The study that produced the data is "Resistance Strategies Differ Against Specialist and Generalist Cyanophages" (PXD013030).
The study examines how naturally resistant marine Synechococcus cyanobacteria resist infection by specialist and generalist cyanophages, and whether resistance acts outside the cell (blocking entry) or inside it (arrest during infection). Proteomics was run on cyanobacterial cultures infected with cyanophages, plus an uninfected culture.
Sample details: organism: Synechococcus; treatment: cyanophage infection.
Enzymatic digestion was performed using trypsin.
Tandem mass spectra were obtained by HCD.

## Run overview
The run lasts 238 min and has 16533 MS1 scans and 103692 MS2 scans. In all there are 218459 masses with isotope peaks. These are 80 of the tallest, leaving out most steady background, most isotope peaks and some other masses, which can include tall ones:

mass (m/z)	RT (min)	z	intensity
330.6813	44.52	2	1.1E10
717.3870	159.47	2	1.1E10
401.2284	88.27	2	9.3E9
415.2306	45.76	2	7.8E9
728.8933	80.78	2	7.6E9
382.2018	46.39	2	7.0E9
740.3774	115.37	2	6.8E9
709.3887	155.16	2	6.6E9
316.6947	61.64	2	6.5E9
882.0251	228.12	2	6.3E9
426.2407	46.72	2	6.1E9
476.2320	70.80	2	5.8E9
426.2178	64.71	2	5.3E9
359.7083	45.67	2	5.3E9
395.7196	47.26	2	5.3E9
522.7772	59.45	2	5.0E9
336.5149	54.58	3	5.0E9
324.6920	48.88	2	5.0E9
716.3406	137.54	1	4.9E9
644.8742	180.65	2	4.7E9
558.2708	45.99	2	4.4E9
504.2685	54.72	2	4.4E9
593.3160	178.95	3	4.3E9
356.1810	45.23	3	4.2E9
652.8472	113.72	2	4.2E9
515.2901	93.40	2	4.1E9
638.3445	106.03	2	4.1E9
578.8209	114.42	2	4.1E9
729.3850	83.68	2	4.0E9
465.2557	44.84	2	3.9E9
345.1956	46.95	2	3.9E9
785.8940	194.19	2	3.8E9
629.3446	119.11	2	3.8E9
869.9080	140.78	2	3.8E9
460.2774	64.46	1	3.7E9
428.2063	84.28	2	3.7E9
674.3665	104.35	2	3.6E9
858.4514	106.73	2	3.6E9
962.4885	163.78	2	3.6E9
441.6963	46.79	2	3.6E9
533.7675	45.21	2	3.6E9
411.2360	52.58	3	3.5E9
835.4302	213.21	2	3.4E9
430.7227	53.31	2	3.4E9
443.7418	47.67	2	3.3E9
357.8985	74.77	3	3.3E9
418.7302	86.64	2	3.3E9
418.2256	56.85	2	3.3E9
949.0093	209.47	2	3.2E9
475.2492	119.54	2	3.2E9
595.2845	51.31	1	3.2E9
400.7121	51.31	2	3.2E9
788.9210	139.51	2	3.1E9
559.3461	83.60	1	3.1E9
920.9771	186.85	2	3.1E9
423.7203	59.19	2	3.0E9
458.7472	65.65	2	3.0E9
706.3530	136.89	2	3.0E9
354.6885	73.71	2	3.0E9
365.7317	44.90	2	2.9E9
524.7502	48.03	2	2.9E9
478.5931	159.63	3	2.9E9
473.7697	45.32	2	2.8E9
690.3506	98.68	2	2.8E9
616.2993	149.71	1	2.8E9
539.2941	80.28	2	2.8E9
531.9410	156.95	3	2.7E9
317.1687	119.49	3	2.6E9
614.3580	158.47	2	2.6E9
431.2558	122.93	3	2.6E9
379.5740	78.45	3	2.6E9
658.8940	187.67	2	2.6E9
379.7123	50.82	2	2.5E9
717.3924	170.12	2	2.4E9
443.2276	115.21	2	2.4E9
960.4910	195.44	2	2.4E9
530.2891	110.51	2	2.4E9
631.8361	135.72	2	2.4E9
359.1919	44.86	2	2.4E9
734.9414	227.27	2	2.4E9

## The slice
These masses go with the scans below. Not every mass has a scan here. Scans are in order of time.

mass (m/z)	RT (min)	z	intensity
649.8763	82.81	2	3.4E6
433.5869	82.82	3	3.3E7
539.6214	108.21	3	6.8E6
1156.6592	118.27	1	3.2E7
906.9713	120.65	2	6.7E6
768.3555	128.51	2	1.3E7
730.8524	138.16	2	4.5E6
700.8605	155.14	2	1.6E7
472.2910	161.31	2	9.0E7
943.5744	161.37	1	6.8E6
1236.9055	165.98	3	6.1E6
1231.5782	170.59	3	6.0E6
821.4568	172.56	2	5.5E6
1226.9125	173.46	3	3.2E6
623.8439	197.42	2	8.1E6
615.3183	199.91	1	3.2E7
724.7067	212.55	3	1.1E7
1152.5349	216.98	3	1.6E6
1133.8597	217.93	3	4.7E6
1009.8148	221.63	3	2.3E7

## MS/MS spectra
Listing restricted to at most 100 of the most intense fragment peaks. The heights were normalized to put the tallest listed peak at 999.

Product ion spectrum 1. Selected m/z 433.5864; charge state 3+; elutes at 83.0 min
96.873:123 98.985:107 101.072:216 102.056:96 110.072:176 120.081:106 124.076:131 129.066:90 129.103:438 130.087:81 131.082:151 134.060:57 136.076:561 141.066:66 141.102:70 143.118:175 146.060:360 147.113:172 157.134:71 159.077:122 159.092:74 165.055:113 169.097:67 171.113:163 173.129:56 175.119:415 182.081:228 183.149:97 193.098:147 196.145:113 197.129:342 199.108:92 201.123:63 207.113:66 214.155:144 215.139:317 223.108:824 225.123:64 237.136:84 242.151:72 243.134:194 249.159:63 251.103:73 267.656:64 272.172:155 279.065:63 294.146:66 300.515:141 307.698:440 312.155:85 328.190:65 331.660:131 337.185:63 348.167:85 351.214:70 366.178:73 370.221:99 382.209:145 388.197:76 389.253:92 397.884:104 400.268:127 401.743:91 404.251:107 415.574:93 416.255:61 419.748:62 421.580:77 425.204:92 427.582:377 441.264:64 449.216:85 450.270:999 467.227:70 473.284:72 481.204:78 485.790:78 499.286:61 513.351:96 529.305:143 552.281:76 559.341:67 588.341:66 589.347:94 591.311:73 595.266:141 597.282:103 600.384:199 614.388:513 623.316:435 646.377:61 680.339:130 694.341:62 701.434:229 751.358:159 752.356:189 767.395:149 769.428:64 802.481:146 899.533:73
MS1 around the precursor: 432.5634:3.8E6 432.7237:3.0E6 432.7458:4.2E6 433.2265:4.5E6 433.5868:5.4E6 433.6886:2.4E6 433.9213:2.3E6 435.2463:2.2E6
Possible sequences:
#1 QLSAPTTSLKPR (almost certain)
Fragment ions:
450.270  y8^2
175.119  y1
427.582  parent-H2O^3
701.434  y6
101.072  a1
600.384  y5
272.172  y2
802.481  y7
382.209  b4-H2O
214.155  a2
529.305  y10^2
400.268  y3
513.351  y4
401.743  y7^2
312.155  b3-NH3
485.790  y9^2
899.533  y8
242.151  b2
225.123  b2-NH3
441.264  y8-H2O^2

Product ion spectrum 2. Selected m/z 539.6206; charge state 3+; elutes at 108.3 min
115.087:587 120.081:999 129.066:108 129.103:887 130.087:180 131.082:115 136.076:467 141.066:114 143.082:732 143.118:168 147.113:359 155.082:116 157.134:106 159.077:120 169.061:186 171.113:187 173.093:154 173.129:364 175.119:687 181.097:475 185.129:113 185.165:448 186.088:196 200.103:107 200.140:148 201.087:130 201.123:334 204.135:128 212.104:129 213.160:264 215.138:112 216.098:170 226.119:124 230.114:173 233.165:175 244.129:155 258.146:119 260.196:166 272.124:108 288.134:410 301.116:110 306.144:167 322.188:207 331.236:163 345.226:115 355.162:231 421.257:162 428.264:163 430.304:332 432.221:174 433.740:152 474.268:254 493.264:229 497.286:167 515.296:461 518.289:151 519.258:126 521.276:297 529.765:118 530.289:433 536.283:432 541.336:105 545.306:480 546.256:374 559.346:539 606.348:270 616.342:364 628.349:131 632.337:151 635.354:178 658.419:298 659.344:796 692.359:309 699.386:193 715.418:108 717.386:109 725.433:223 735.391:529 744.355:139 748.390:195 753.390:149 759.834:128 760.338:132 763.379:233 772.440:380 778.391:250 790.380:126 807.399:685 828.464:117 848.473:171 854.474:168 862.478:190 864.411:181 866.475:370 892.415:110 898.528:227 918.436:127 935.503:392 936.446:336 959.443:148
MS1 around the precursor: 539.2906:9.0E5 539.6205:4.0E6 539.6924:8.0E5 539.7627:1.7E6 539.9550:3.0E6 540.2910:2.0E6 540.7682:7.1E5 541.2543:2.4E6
Possible sequences:
#1 GQDKISDTNVEVALK (highly likely)
Fragment ions:
129.103  y1-H2O
559.346  y5
147.113  y1
430.304  y4
658.419  y6
186.088  b2
169.061  b2-NH3
130.087  y1-NH3
260.196  y2
331.236  y3
959.443  b9
744.355  b7
529.765  b10^2
301.116  b3
541.336  y5-H2O
Looks chimeric with: QSFVAAAVER (2+), giving y1 175.119, b2 216.098, y4 474.268, y5 545.306, y6 616.342, y8 862.478

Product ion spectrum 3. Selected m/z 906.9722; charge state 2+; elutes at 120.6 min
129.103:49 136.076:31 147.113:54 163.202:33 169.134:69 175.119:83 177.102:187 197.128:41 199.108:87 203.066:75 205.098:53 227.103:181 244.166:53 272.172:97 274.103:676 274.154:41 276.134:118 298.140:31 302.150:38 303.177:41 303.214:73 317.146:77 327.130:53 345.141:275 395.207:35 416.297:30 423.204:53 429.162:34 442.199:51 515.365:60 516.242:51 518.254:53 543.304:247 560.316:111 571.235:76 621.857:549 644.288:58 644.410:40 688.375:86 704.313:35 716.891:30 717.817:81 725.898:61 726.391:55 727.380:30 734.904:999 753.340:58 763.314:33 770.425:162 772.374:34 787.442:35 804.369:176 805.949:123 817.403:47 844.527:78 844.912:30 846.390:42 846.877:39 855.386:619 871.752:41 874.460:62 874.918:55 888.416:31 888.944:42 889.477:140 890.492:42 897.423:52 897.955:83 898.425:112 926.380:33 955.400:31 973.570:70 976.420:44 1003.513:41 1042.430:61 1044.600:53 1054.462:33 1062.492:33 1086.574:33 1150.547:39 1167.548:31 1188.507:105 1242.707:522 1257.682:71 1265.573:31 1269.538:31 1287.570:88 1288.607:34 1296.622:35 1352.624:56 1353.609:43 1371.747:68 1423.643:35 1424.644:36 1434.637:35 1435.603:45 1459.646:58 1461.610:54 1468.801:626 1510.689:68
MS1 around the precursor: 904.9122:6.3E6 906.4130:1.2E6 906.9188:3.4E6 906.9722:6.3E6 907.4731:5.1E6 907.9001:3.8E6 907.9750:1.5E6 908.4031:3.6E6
Possible sequences:
#1 SDAAPEPTAESLEVIRK (almost certain)
Fragment ions:
734.904  y13^2
274.103  b3
1468.801  y13
621.857  y11^2
1242.707  y11
345.141  b4
227.103  PE internal
770.425  y14^2
805.949  y15^2
199.108  PT internal
844.527  y7
317.146  a4
571.235  b6
203.066  b2
303.214  y2
973.570  y8
1371.747  y12
725.898  y13-H2O^2
515.365  y4
726.391  y13-NH3^2
147.113  y1
327.130  b4-H2O
1044.600  y9
129.103  y1-H2O
644.410  y5
298.140  APE internal
416.297  y3

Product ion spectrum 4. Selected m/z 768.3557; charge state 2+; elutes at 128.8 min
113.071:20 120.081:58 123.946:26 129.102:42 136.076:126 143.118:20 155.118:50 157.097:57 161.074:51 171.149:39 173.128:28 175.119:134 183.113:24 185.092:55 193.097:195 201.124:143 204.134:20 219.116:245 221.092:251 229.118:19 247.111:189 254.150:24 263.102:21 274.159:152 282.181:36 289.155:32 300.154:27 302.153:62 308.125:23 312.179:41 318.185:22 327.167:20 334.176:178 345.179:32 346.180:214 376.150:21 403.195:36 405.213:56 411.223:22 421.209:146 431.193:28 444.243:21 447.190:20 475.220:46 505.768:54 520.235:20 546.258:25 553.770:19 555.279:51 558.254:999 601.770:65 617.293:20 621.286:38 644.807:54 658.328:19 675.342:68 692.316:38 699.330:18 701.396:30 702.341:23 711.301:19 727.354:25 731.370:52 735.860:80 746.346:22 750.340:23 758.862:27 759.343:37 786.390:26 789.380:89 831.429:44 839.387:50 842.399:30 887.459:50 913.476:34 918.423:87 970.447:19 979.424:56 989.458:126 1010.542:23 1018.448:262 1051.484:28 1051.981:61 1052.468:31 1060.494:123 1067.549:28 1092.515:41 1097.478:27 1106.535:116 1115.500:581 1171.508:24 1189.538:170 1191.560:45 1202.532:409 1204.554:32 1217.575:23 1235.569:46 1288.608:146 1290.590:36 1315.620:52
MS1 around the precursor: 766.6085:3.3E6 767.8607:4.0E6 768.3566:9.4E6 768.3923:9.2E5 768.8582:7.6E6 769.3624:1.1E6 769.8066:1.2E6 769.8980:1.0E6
Possible sequences:
#1 GYISP(ox)YFATDTER (less likely)
Fragment ions:
558.254  y9^2
1115.500  y9
1202.532  y10
221.092  b2
193.097  a2
334.176  b3
421.209  b4
201.124  IS internal
175.119  y1
136.076  imm Y
601.770  y10^2
120.081  imm F
405.213  y3
1315.620  y11
839.387  y7
692.316  y6
621.286  y5
759.343  parent-H2O^2
403.195  b4-H2O
173.128  IS-CO internal
183.113  IS-H2O internal
520.235  y4
711.301  P(ox)YFATD internal

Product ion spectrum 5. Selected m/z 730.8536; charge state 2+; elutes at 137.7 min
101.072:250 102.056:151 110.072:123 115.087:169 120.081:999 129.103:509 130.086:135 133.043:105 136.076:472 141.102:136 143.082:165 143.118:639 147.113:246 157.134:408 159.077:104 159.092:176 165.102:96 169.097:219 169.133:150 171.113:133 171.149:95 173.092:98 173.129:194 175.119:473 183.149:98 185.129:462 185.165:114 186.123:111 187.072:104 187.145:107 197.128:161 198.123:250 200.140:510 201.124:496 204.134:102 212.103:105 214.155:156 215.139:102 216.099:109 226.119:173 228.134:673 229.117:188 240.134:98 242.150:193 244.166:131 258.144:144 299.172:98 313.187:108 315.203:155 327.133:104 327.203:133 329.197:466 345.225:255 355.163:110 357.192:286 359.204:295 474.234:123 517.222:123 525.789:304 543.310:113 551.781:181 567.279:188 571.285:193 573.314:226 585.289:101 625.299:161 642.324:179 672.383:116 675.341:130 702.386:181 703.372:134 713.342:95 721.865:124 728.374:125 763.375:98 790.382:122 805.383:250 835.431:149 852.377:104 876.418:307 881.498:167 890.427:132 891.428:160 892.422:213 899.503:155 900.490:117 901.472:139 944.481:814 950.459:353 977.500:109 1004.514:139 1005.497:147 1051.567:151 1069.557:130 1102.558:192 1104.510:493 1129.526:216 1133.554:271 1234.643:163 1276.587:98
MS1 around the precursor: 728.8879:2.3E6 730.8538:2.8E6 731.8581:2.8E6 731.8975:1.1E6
Possible sequences:
#1 (cam)-IWC(cam)PGSLAEAGSR (about even)
Fragment ions:
944.481  y10
143.118  a1
1104.510  y11
175.119  y1
329.197  a2
357.192  b2
159.092  imm W
102.056  imm E
703.372  y7
171.113  b1
517.222  b3
133.043  imm C(cam)

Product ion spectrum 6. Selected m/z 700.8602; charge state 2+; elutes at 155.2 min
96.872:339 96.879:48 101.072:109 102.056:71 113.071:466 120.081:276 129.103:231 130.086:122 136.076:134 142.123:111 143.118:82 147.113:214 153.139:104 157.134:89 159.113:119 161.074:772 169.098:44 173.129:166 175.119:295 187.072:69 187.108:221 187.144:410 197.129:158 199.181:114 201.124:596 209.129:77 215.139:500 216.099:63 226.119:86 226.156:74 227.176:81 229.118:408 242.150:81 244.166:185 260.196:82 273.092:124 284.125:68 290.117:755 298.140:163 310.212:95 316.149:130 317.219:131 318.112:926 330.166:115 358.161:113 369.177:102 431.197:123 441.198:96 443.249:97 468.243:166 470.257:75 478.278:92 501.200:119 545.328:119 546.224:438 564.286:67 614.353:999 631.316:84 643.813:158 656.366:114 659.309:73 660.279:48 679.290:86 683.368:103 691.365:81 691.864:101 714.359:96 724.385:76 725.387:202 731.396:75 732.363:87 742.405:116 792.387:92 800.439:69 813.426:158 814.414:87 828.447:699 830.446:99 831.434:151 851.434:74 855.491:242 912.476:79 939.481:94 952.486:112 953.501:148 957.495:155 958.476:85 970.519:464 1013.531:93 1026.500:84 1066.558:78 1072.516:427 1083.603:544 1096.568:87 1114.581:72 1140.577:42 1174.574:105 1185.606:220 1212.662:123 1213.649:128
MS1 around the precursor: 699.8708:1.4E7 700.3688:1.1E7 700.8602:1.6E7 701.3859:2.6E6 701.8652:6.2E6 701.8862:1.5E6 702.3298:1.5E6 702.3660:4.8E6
Possible sequences:
#1 (cam)-MELDLQPGDVVK (highly likely)
Fragment ions:
614.353  y6
318.112  b2
161.074  a1
290.117  a2
1083.603  y10
970.519  y9
546.224  b4
855.491  y8
129.103  y1-H2O
147.113  y1
725.387  y7-NH3
468.243  PGDVV internal
953.501  y9-NH3
1212.662  y11
431.197  b3
130.086  y1-NH3
742.405  y7
358.161  ELD internal
101.072  imm Q
369.177  PGDV internal
443.249  y4-NH3
631.316  a5
659.309  b5
102.056  imm E

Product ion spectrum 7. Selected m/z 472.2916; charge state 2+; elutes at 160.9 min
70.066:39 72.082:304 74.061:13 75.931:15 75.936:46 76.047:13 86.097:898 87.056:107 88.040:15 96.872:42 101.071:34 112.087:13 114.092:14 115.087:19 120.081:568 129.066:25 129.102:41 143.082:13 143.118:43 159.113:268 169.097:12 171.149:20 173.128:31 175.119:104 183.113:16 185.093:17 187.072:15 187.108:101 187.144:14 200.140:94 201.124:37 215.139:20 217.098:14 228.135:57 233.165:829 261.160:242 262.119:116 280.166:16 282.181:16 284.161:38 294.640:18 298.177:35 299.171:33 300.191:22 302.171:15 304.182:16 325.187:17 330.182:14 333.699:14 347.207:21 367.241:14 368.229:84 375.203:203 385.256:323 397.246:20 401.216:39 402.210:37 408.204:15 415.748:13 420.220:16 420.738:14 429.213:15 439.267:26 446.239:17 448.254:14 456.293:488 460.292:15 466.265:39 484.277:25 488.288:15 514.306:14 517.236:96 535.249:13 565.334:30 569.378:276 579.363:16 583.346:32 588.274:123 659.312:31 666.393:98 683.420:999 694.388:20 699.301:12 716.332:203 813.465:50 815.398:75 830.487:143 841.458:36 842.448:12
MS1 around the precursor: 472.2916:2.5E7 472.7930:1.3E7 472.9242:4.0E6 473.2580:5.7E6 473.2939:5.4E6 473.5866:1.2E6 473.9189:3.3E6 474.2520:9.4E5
Possible sequences:
#1 LFNLAPLR (almost certain)
Fragment ions:
683.420  y6
86.097  imm L/I
233.165  a2
120.081  imm F
456.293  y4
385.256  y3
569.378  y5
261.160  b2
375.203  b3
830.487  y7
262.119  FN internal
87.056  imm N
175.119  y1
666.393  y6-NH3
200.140  NL-CO internal
368.229  y3-NH3
228.135  NL internal
813.465  y7-NH3
70.066  imm P
299.171  NLA internal
439.267  y4-NH3
347.207  a3
446.239  FNLA internal
282.181  LAP internal
460.292  a4
488.288  b4
333.699  y6-NH3^2
415.748  y7^2
112.087  imm R-NH3
169.097  AP internal

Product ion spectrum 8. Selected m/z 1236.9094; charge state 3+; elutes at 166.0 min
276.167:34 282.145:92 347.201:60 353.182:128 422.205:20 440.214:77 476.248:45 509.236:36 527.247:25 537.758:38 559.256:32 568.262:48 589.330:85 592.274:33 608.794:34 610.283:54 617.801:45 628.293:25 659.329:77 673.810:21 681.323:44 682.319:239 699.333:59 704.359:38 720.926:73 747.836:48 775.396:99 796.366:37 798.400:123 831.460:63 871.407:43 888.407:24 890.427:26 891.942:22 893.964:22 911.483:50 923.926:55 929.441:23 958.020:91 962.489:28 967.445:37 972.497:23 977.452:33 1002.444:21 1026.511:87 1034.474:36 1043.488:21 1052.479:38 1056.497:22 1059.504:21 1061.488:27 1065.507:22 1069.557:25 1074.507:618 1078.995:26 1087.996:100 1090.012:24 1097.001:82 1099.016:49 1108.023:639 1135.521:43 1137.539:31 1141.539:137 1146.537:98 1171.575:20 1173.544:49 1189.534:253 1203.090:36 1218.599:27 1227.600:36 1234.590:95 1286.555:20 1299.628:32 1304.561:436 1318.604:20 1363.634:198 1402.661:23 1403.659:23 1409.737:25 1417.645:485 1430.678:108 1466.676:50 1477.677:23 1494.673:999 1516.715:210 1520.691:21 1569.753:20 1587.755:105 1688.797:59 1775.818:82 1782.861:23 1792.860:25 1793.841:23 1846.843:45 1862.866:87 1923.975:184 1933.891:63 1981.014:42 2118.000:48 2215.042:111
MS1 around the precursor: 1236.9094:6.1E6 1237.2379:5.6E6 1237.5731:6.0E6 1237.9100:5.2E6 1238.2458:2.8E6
Possible sequences:
#1 M(ox)QNLRPDYTVEMPP(ox)AASSTAVLDDPSDADLEATR (almost certain)
Fragment ions:
1494.673  b12
1108.023  y22^2
1074.507  y10
1417.645  y13
1304.561  y12
1189.534  y11
682.319  b11^2
1516.715  y14
1363.634  b11
353.182  PP(ox)AA internal
2215.042  y22
1430.678  b12-CH4SO
1587.755  y15
1087.996  b20-H2O^2
775.396  y7
1146.537  b21^2
1234.590  b10
282.145  PP(ox)A internal
1862.866  y18
589.330  y5
1097.001  b20^2
1775.818  b15
659.329  b5
440.214  PP(ox)AAS internal
1933.891  b17
347.201  y3
1688.797  y16
923.926  b16^2
1466.676  a12
1173.544  y23^2
1099.016  y22-H2O^2
2118.000  y21
747.836  b12^2
568.262  b9^2
1846.843  b16
617.801  b10^2
476.248  y4
1135.521  b9
871.407  b7
537.758  y10^2
1052.479  b19-H2O^2
704.359  y6
967.445  b17^2
796.366  b13^2
1034.474  b8
1203.090  b22^2
608.794  b10-H2O^2
276.167  y2
977.452  y9
559.256  b9-H2O^2
1299.628  b11-CH4SO
1137.539  b21-H2O^2
1061.488  b19^2
890.427  y8
527.247  PP(ox)AASS internal
888.407  b15^2
1782.861  b16-CH4SO
1056.497  y10-H2O
1059.504  y21^2
673.810  b11-NH3^2
1002.444  b18-NH3^2
1569.753  y15-H2O
1286.555  y12-H2O

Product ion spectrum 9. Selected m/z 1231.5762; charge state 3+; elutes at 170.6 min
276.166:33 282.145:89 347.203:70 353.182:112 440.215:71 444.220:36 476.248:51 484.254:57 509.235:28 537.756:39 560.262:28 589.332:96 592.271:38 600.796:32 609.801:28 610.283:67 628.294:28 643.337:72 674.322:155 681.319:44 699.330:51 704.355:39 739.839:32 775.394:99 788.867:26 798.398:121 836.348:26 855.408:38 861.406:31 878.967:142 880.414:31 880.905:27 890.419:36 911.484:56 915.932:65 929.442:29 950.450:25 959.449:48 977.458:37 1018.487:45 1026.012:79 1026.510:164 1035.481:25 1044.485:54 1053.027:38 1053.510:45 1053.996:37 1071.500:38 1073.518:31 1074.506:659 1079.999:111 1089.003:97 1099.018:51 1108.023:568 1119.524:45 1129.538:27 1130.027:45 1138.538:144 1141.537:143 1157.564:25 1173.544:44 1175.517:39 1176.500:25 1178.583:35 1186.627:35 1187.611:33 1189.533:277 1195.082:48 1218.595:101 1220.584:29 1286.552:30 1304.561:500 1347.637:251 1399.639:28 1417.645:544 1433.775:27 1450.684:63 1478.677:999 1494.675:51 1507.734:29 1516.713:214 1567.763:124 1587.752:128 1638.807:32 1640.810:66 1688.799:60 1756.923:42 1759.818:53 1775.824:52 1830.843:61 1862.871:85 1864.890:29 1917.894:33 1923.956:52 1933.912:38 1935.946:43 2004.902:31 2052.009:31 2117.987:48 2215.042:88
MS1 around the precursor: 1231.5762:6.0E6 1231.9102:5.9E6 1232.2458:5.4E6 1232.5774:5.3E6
Compared with scan 8, the neutral mass is about 16.00 Da lighter. Shared peaks include scan 8's y13, y14, y15, y18, y21, y22, y22^2 and y23^2. Moved by the same mass, divided by the ion's charge: that scan's b5 to 643.337, b7 to 855.408, b8 to 1018.487, b9 to 1119.524, b9^2 to 560.262.
Possible sequences:
#1 MQNLRPDYTVEMPP(ox)AASSTAVLDDPSDADLEATR (more likely than not)
#2 MQNLRPDYTVEMP(ox)PAASSTAVLDDPSDADLEATR (less likely)
#3 MQNLRPDYTVEM(ox)PPAASSTAVLDDPSDADLEATR (less likely)
Fragment ions, taking the likeliest candidate:
1478.677  b12
1074.506  y10
1108.023  y22^2
1417.645  y13
1304.561  y12
1189.533  y11
1347.637  b11
1516.713  y14
674.322  b11^2
1138.538  b21^2
1587.752  y15
353.182  PP(ox)AA internal
1079.999  b20-H2O^2
1218.595  b10
775.394  y7
1089.003  b20^2
589.332  y5
282.145  PP(ox)A internal
2215.042  y22
1862.871  y18
643.337  b5
440.215  PP(ox)AAS internal
347.203  y3
915.932  b16^2
1450.684  a12
1830.843  b16
1044.485  b19-H2O^2
1759.818  b15
1775.824  y17
1099.018  y22-H2O^2
476.248  y4
1195.082  b22^2
2117.987  y21
959.449  b17^2
1130.027  b21-NH3^2
1119.524  b9
1018.487  b8
1173.544  y23^2
537.756  y10^2
704.355  y6
855.408  b7
1933.912  y19
977.458  y9
890.419  y8
276.166  y2
1917.894  b17
739.839  b12^2
600.796  b10-H2O^2
880.414  b15^2
2004.902  b18
1286.552  y12-H2O
560.262  b9^2
609.801  b10^2
1399.639  y13-H2O
1129.538  b21-H2O^2
950.450  b17-H2O^2

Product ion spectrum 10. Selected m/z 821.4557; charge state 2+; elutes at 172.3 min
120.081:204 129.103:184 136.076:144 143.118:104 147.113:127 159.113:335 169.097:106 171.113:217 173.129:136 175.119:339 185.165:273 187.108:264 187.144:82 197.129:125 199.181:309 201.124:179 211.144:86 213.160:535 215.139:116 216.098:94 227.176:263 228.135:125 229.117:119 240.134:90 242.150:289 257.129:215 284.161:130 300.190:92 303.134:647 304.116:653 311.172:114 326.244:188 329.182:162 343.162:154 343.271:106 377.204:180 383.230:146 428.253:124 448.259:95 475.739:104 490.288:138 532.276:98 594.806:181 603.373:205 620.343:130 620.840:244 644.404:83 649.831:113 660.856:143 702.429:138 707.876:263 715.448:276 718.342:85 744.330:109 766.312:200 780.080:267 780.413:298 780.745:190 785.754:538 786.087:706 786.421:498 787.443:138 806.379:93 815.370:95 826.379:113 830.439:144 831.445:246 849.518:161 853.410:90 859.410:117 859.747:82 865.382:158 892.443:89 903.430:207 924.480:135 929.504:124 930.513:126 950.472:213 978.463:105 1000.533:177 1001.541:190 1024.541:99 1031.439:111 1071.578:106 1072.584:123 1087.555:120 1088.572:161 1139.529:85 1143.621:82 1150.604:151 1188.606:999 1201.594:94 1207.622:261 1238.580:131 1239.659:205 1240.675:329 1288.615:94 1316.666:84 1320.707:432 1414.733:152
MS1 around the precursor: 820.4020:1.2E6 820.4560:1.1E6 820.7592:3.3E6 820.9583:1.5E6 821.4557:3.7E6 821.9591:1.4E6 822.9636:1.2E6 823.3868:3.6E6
Possible sequences:
#1 VLLQPLLVTC(cam)SAGDR (almost certain)
Fragment ions:
1188.606  y11
213.160  b2
175.119  y1
185.165  a2
766.312  y7
326.244  b3
594.806  y11^2
865.382  y8
649.831  y12-H2O^2
978.463  y9
1316.666  y12

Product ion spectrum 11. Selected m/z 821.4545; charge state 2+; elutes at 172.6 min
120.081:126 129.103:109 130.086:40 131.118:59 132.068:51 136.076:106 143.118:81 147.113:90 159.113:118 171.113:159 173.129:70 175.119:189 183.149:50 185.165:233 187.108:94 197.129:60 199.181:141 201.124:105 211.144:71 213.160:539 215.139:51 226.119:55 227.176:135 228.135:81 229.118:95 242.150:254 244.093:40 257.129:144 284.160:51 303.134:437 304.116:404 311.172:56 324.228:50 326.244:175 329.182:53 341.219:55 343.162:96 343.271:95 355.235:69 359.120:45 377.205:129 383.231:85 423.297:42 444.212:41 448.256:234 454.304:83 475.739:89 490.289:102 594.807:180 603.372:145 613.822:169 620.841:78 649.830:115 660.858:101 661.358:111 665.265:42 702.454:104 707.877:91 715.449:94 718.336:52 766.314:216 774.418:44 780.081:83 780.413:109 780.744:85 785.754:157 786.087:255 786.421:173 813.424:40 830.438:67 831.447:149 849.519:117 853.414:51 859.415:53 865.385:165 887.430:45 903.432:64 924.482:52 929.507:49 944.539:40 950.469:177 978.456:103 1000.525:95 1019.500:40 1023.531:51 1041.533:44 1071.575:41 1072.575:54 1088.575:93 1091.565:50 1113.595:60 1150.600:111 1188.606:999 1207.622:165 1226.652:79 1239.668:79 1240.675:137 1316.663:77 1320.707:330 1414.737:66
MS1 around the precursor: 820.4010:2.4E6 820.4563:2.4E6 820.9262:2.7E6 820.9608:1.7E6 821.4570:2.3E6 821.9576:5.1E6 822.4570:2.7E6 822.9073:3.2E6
The same precursor as scan 10 and at about the same time. Recurring here: scan 10's b2, b3, y1, y7, y8, y11, y11^2 and y12.
Possible sequences:
#1 VLLQPLLVTC(cam)SAGDR (almost certain)
Fragment ions:
1188.606  y11
213.160  b2
185.165  a2
766.314  y7
175.119  y1
594.807  y11^2
326.244  b3
865.385  y8
649.830  y12-H2O^2
454.304  b4
1316.663  y12
355.235  LLQ internal
324.228  PLL internal
423.297  PLLV internal
665.265  y6
244.093  AGD internal

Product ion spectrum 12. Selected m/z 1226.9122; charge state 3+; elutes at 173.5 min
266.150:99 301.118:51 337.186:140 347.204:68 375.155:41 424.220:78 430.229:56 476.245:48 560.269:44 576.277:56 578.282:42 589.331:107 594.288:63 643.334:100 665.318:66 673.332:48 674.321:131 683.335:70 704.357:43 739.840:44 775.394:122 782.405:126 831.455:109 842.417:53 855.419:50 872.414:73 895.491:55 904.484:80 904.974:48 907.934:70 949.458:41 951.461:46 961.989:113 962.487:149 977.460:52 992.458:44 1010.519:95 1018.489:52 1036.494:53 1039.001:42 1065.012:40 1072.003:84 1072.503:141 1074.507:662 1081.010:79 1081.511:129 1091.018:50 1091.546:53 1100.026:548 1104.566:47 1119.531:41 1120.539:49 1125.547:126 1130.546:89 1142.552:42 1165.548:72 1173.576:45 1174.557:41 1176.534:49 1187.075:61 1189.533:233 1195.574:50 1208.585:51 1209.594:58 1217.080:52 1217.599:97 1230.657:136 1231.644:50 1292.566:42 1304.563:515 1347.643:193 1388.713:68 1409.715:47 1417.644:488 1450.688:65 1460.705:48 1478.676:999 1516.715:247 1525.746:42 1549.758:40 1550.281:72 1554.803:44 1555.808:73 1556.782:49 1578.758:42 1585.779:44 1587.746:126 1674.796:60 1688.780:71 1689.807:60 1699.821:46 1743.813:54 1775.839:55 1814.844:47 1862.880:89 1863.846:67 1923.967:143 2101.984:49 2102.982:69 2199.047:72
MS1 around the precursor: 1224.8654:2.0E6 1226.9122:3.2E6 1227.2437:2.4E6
Possible sequences:
#1 MQNLRPDYTVEMPPAASSTAVLDDPSDADLEATR selected as M+2 (almost certain)
Fragment ions:
1478.676  b12
1074.507  y10
1100.026  y22^2
1304.563  y12
1417.644  y13
1516.715  y14
1189.533  y11
1347.643  b11
1072.503  b20-NH3^2
337.186  PPAA internal
674.321  b11^2
1081.511  b20^2 M+1
1587.746  y15
775.394  y7
589.331  y5
643.334  b5
266.150  PPA internal
1130.546  b21^2
1862.880  y18
1072.003  b20-H2O^2
1081.010  b20^2
424.220  PPAAS internal
872.414  b15^2
1165.548  y23^2
2199.047  y22
1688.780  y16
907.934  b16^2
2102.982  y21 M+1
347.204  y3
665.318  b11-H2O^2
1450.688  a12
1187.075  b22^2
1775.839  y17
1743.813  b15
1036.494  b19-H2O^2
977.460  y9
1018.489  b8
1091.018  y22-H2O^2
855.419  b7
2101.984  y21
1120.539  b9 M+1
476.245  y4
1814.844  b16
951.461  b17^2
560.269  b9^2
739.840  b12^2
704.357  y6
1119.531  b9

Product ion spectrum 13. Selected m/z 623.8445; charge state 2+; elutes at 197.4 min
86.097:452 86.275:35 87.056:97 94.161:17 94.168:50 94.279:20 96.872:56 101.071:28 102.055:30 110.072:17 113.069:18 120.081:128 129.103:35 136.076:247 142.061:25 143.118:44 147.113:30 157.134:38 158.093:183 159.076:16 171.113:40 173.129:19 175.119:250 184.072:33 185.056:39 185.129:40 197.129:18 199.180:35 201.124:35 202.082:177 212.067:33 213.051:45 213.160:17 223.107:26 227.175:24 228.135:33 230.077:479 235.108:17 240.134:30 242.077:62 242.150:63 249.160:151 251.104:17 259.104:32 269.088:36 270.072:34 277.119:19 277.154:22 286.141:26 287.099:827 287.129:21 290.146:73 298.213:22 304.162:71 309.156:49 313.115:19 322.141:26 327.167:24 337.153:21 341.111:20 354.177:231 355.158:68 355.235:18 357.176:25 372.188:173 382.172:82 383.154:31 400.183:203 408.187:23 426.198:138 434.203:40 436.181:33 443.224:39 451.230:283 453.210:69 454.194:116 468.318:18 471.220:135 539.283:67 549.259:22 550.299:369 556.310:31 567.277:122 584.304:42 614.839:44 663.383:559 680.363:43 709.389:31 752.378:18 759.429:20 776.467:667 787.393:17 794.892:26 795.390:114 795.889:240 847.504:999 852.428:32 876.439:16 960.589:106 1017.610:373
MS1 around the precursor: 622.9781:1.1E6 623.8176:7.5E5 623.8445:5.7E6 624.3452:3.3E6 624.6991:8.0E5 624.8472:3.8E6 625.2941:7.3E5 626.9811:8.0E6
Possible sequences:
#1 GD(cam)GLALLVFER (about even)
#2 (cam)-GDGLALLVFER (less likely)
Fragment ions, taking the likeliest candidate:
847.504  y7
287.099  b3
776.467  y6
663.383  y5
230.077  b2
86.097  imm L/I
1017.610  y9
550.299  y4
451.230  y3
175.119  y1
400.183  b4
158.093  y1-NH3
202.082  a2
372.188  a4
471.220  b5
120.081  imm F
960.589  y8
382.172  b4-H2O
304.162  y2
453.210  b5-H2O
242.150  GLA internal
143.118  GL-CO internal
614.839  parent-H2O^2
584.304  b6
434.203  y3-NH3
185.129  LA internal
171.113  GL internal
443.224  a5
157.134  LA-CO internal
269.088  b3-H2O
199.180  LL-CO internal
212.067  b2-H2O
259.104  a3
556.310  a6
102.055  imm E
227.175  LL internal
298.213  LAL internal
277.119  FE internal
355.235  GLAL internal
213.160  LV internal

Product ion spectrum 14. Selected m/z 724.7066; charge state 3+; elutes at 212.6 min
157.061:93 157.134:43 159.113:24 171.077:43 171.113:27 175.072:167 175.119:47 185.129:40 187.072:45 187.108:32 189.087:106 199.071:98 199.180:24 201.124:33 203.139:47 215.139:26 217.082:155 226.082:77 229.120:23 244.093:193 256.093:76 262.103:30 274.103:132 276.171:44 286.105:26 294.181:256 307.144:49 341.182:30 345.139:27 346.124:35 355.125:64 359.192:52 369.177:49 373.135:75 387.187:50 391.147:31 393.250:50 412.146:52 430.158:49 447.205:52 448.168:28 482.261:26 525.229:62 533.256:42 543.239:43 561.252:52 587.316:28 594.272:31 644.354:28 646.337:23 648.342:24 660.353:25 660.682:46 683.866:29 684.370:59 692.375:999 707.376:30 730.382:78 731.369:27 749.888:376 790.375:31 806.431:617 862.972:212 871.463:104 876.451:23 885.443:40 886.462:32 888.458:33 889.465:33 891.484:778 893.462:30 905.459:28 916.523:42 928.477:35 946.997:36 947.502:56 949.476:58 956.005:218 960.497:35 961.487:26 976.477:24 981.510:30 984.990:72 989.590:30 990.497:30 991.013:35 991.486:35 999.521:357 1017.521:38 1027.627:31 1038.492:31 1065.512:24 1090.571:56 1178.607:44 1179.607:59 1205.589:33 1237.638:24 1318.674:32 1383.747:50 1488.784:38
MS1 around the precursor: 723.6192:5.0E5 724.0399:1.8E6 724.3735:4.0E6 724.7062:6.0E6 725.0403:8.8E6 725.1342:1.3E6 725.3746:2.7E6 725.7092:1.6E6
Possible sequences:
#1 SSSEGLIDPLREGFSGFVFK (almost certain)
Fragment ions:
692.375  y12^2
891.484  y16^2
806.431  y14^2
749.888  y13^2
999.521  y18^2
294.181  y2
956.005  y17^2
862.972  y15^2
244.093  b3-H2O
175.072  b2
217.082  SE internal
274.103  SEG internal
189.087  SE-CO internal
199.071  SE-H2O internal
157.061  b2-H2O
256.093  SEG-H2O internal
373.135  b4-H2O
684.370  y6
947.502  y17-H2O^2 M+1
561.252  b6
387.187  SEGL internal
393.250  y3
1383.747  y12
430.158  b5-H2O
187.072  EG internal
276.171  y2-H2O
543.239  b6-H2O
533.256  a6
946.997  y17-H2O^2
991.013  y18-NH3^2
889.465  y8 M+1
888.458  y8
201.124  ID-CO internal
391.147  b4
262.103  b3
683.866  y12-NH3^2
448.168  b5
171.113  GL internal
229.120  ID internal

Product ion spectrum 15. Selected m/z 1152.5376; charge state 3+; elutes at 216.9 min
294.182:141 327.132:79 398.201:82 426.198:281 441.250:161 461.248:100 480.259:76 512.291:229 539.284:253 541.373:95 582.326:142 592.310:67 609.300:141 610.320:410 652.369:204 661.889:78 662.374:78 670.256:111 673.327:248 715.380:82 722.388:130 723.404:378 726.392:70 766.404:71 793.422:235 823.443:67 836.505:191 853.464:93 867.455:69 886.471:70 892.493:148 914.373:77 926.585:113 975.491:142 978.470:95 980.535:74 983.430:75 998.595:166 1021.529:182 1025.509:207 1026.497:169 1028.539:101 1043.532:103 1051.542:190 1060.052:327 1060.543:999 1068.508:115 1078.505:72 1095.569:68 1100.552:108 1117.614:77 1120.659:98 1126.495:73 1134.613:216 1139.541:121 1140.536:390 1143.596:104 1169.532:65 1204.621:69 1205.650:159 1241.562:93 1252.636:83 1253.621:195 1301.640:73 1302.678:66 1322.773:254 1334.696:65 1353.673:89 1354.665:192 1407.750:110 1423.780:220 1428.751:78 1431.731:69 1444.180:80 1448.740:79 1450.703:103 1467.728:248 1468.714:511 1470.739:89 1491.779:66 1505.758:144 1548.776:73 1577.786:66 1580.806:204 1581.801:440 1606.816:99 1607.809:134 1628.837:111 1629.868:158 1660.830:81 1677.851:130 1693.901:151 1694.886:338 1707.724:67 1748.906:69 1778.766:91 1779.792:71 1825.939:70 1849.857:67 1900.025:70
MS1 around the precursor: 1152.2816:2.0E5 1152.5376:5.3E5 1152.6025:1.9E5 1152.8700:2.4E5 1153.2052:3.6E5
Possible sequences:
#1 (cam)-VHSEC(cam)PFSSVNDQYAATGNEALEVAIEAAYR (about even)
#2 VH(cam)SEC(cam)PFSSVNDQYAATGNEALEVAIEAAYR (less likely)
Fragment ions, taking the likeliest candidate:
793.422  y7
1134.613  y10
1021.529  y9
1205.650  y11
892.493  y8
1505.758  y14
609.300  y5
1607.809  y15 M+1
722.388  y6
1677.851  y16
670.256  b5
1606.816  y15
1778.766  b15
1660.830  y16-NH3
1448.740  y13
914.373  b7
480.259  y4
1431.731  y13-NH3
1748.906  y17
1707.724  b14
1334.696  y12

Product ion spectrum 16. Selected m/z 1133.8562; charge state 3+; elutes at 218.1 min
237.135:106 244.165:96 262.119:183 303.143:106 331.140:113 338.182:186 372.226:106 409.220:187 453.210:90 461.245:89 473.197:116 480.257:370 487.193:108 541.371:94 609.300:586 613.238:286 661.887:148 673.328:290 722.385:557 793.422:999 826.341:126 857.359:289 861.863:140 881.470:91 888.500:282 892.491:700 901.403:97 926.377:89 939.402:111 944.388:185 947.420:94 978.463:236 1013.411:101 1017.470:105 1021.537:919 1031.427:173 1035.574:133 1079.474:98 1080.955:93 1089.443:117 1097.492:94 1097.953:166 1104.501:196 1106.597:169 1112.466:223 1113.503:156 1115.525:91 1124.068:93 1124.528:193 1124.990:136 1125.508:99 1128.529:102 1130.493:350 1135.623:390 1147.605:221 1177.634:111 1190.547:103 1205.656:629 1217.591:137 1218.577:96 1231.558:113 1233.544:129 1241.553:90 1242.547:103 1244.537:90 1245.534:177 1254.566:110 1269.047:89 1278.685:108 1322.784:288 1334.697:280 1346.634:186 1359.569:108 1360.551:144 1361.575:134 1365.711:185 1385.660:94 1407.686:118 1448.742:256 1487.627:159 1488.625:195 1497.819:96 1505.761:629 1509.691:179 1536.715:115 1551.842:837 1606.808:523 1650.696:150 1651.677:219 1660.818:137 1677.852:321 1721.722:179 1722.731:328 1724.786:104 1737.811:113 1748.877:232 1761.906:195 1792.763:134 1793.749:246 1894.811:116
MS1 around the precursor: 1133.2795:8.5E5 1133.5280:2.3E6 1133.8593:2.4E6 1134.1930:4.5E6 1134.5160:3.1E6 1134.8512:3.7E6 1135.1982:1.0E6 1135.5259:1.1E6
Possible sequences:
#1 VHSEC(cam)PFSSVN(deam)DQYAATGNEALEVAIEAAYR (more likely than not)
#2 VHSEC(cam)PFSSVNDQ(deam)YAATGNEALEVAIEAAYR (less likely)
Fragment ions, taking the likeliest candidate:
793.422  y7
1021.537  y9
892.491  y8
1205.656  y11
1505.761  y14
609.300  y5
722.385  y6
1606.808  y15
480.257  y4
1130.493  b10
1677.852  y16
857.359  b7
613.238  b5
1334.697  y12
1448.742  y13
1793.749  b16
1748.877  y17
1651.677  b14
1488.625  b13
409.220  y3
338.182  y2
944.388  b8
1245.534  b11
1031.427  b9
1097.953  b20^2
1360.551  b12
861.863  b15^2
1660.818  y16-NH3
826.341  b14^2
1089.443  b20-NH3^2
1894.811  b17
237.135  b2
1013.411  b9-H2O
1385.660  y26-NH3^2
453.210  b4
926.377  b8-H2O

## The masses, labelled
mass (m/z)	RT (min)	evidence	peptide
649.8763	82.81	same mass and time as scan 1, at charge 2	QLSAPTTSLKPR
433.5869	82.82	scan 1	QLSAPTTSLKPR
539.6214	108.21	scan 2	GQDKISDTNVEVALK
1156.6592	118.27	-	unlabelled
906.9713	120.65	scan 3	SDAAPEPTAESLEVIRK
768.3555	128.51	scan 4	GYISP(ox)YFATDTER (only a guess)
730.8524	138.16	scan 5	(cam)-IWC(cam)PGSLAEAGSR (only a guess)
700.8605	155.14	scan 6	(cam)-MELDLQPGDVVK
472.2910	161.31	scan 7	LFNLAPLR
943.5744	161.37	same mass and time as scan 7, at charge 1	LFNLAPLR
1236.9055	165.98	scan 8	M(ox)QNLRPDYTVEMPP(ox)AASSTAVLDDPSDADLEATR
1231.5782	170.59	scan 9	MQNLRPDYTVEMPP(ox)AASSTAVLDDPSDADLEATR (site uncertain)
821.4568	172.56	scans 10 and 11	VLLQPLLVTC(cam)SAGDR
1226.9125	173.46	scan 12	MQNLRPDYTVEMPPAASSTAVLDDPSDADLEATR selected as M+2
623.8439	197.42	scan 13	GD(cam)GLALLVFER (uncertain)
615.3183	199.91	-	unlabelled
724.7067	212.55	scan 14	SSSEGLIDPLREGFSGFVFK
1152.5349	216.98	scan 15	(cam)-VHSEC(cam)PFSSVNDQYAATGNEALEVAIEAAYR (only a guess)
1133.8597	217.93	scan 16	VHSEC(cam)PFSSVN(deam)DQYAATGNEALEVAIEAAYR (site uncertain)
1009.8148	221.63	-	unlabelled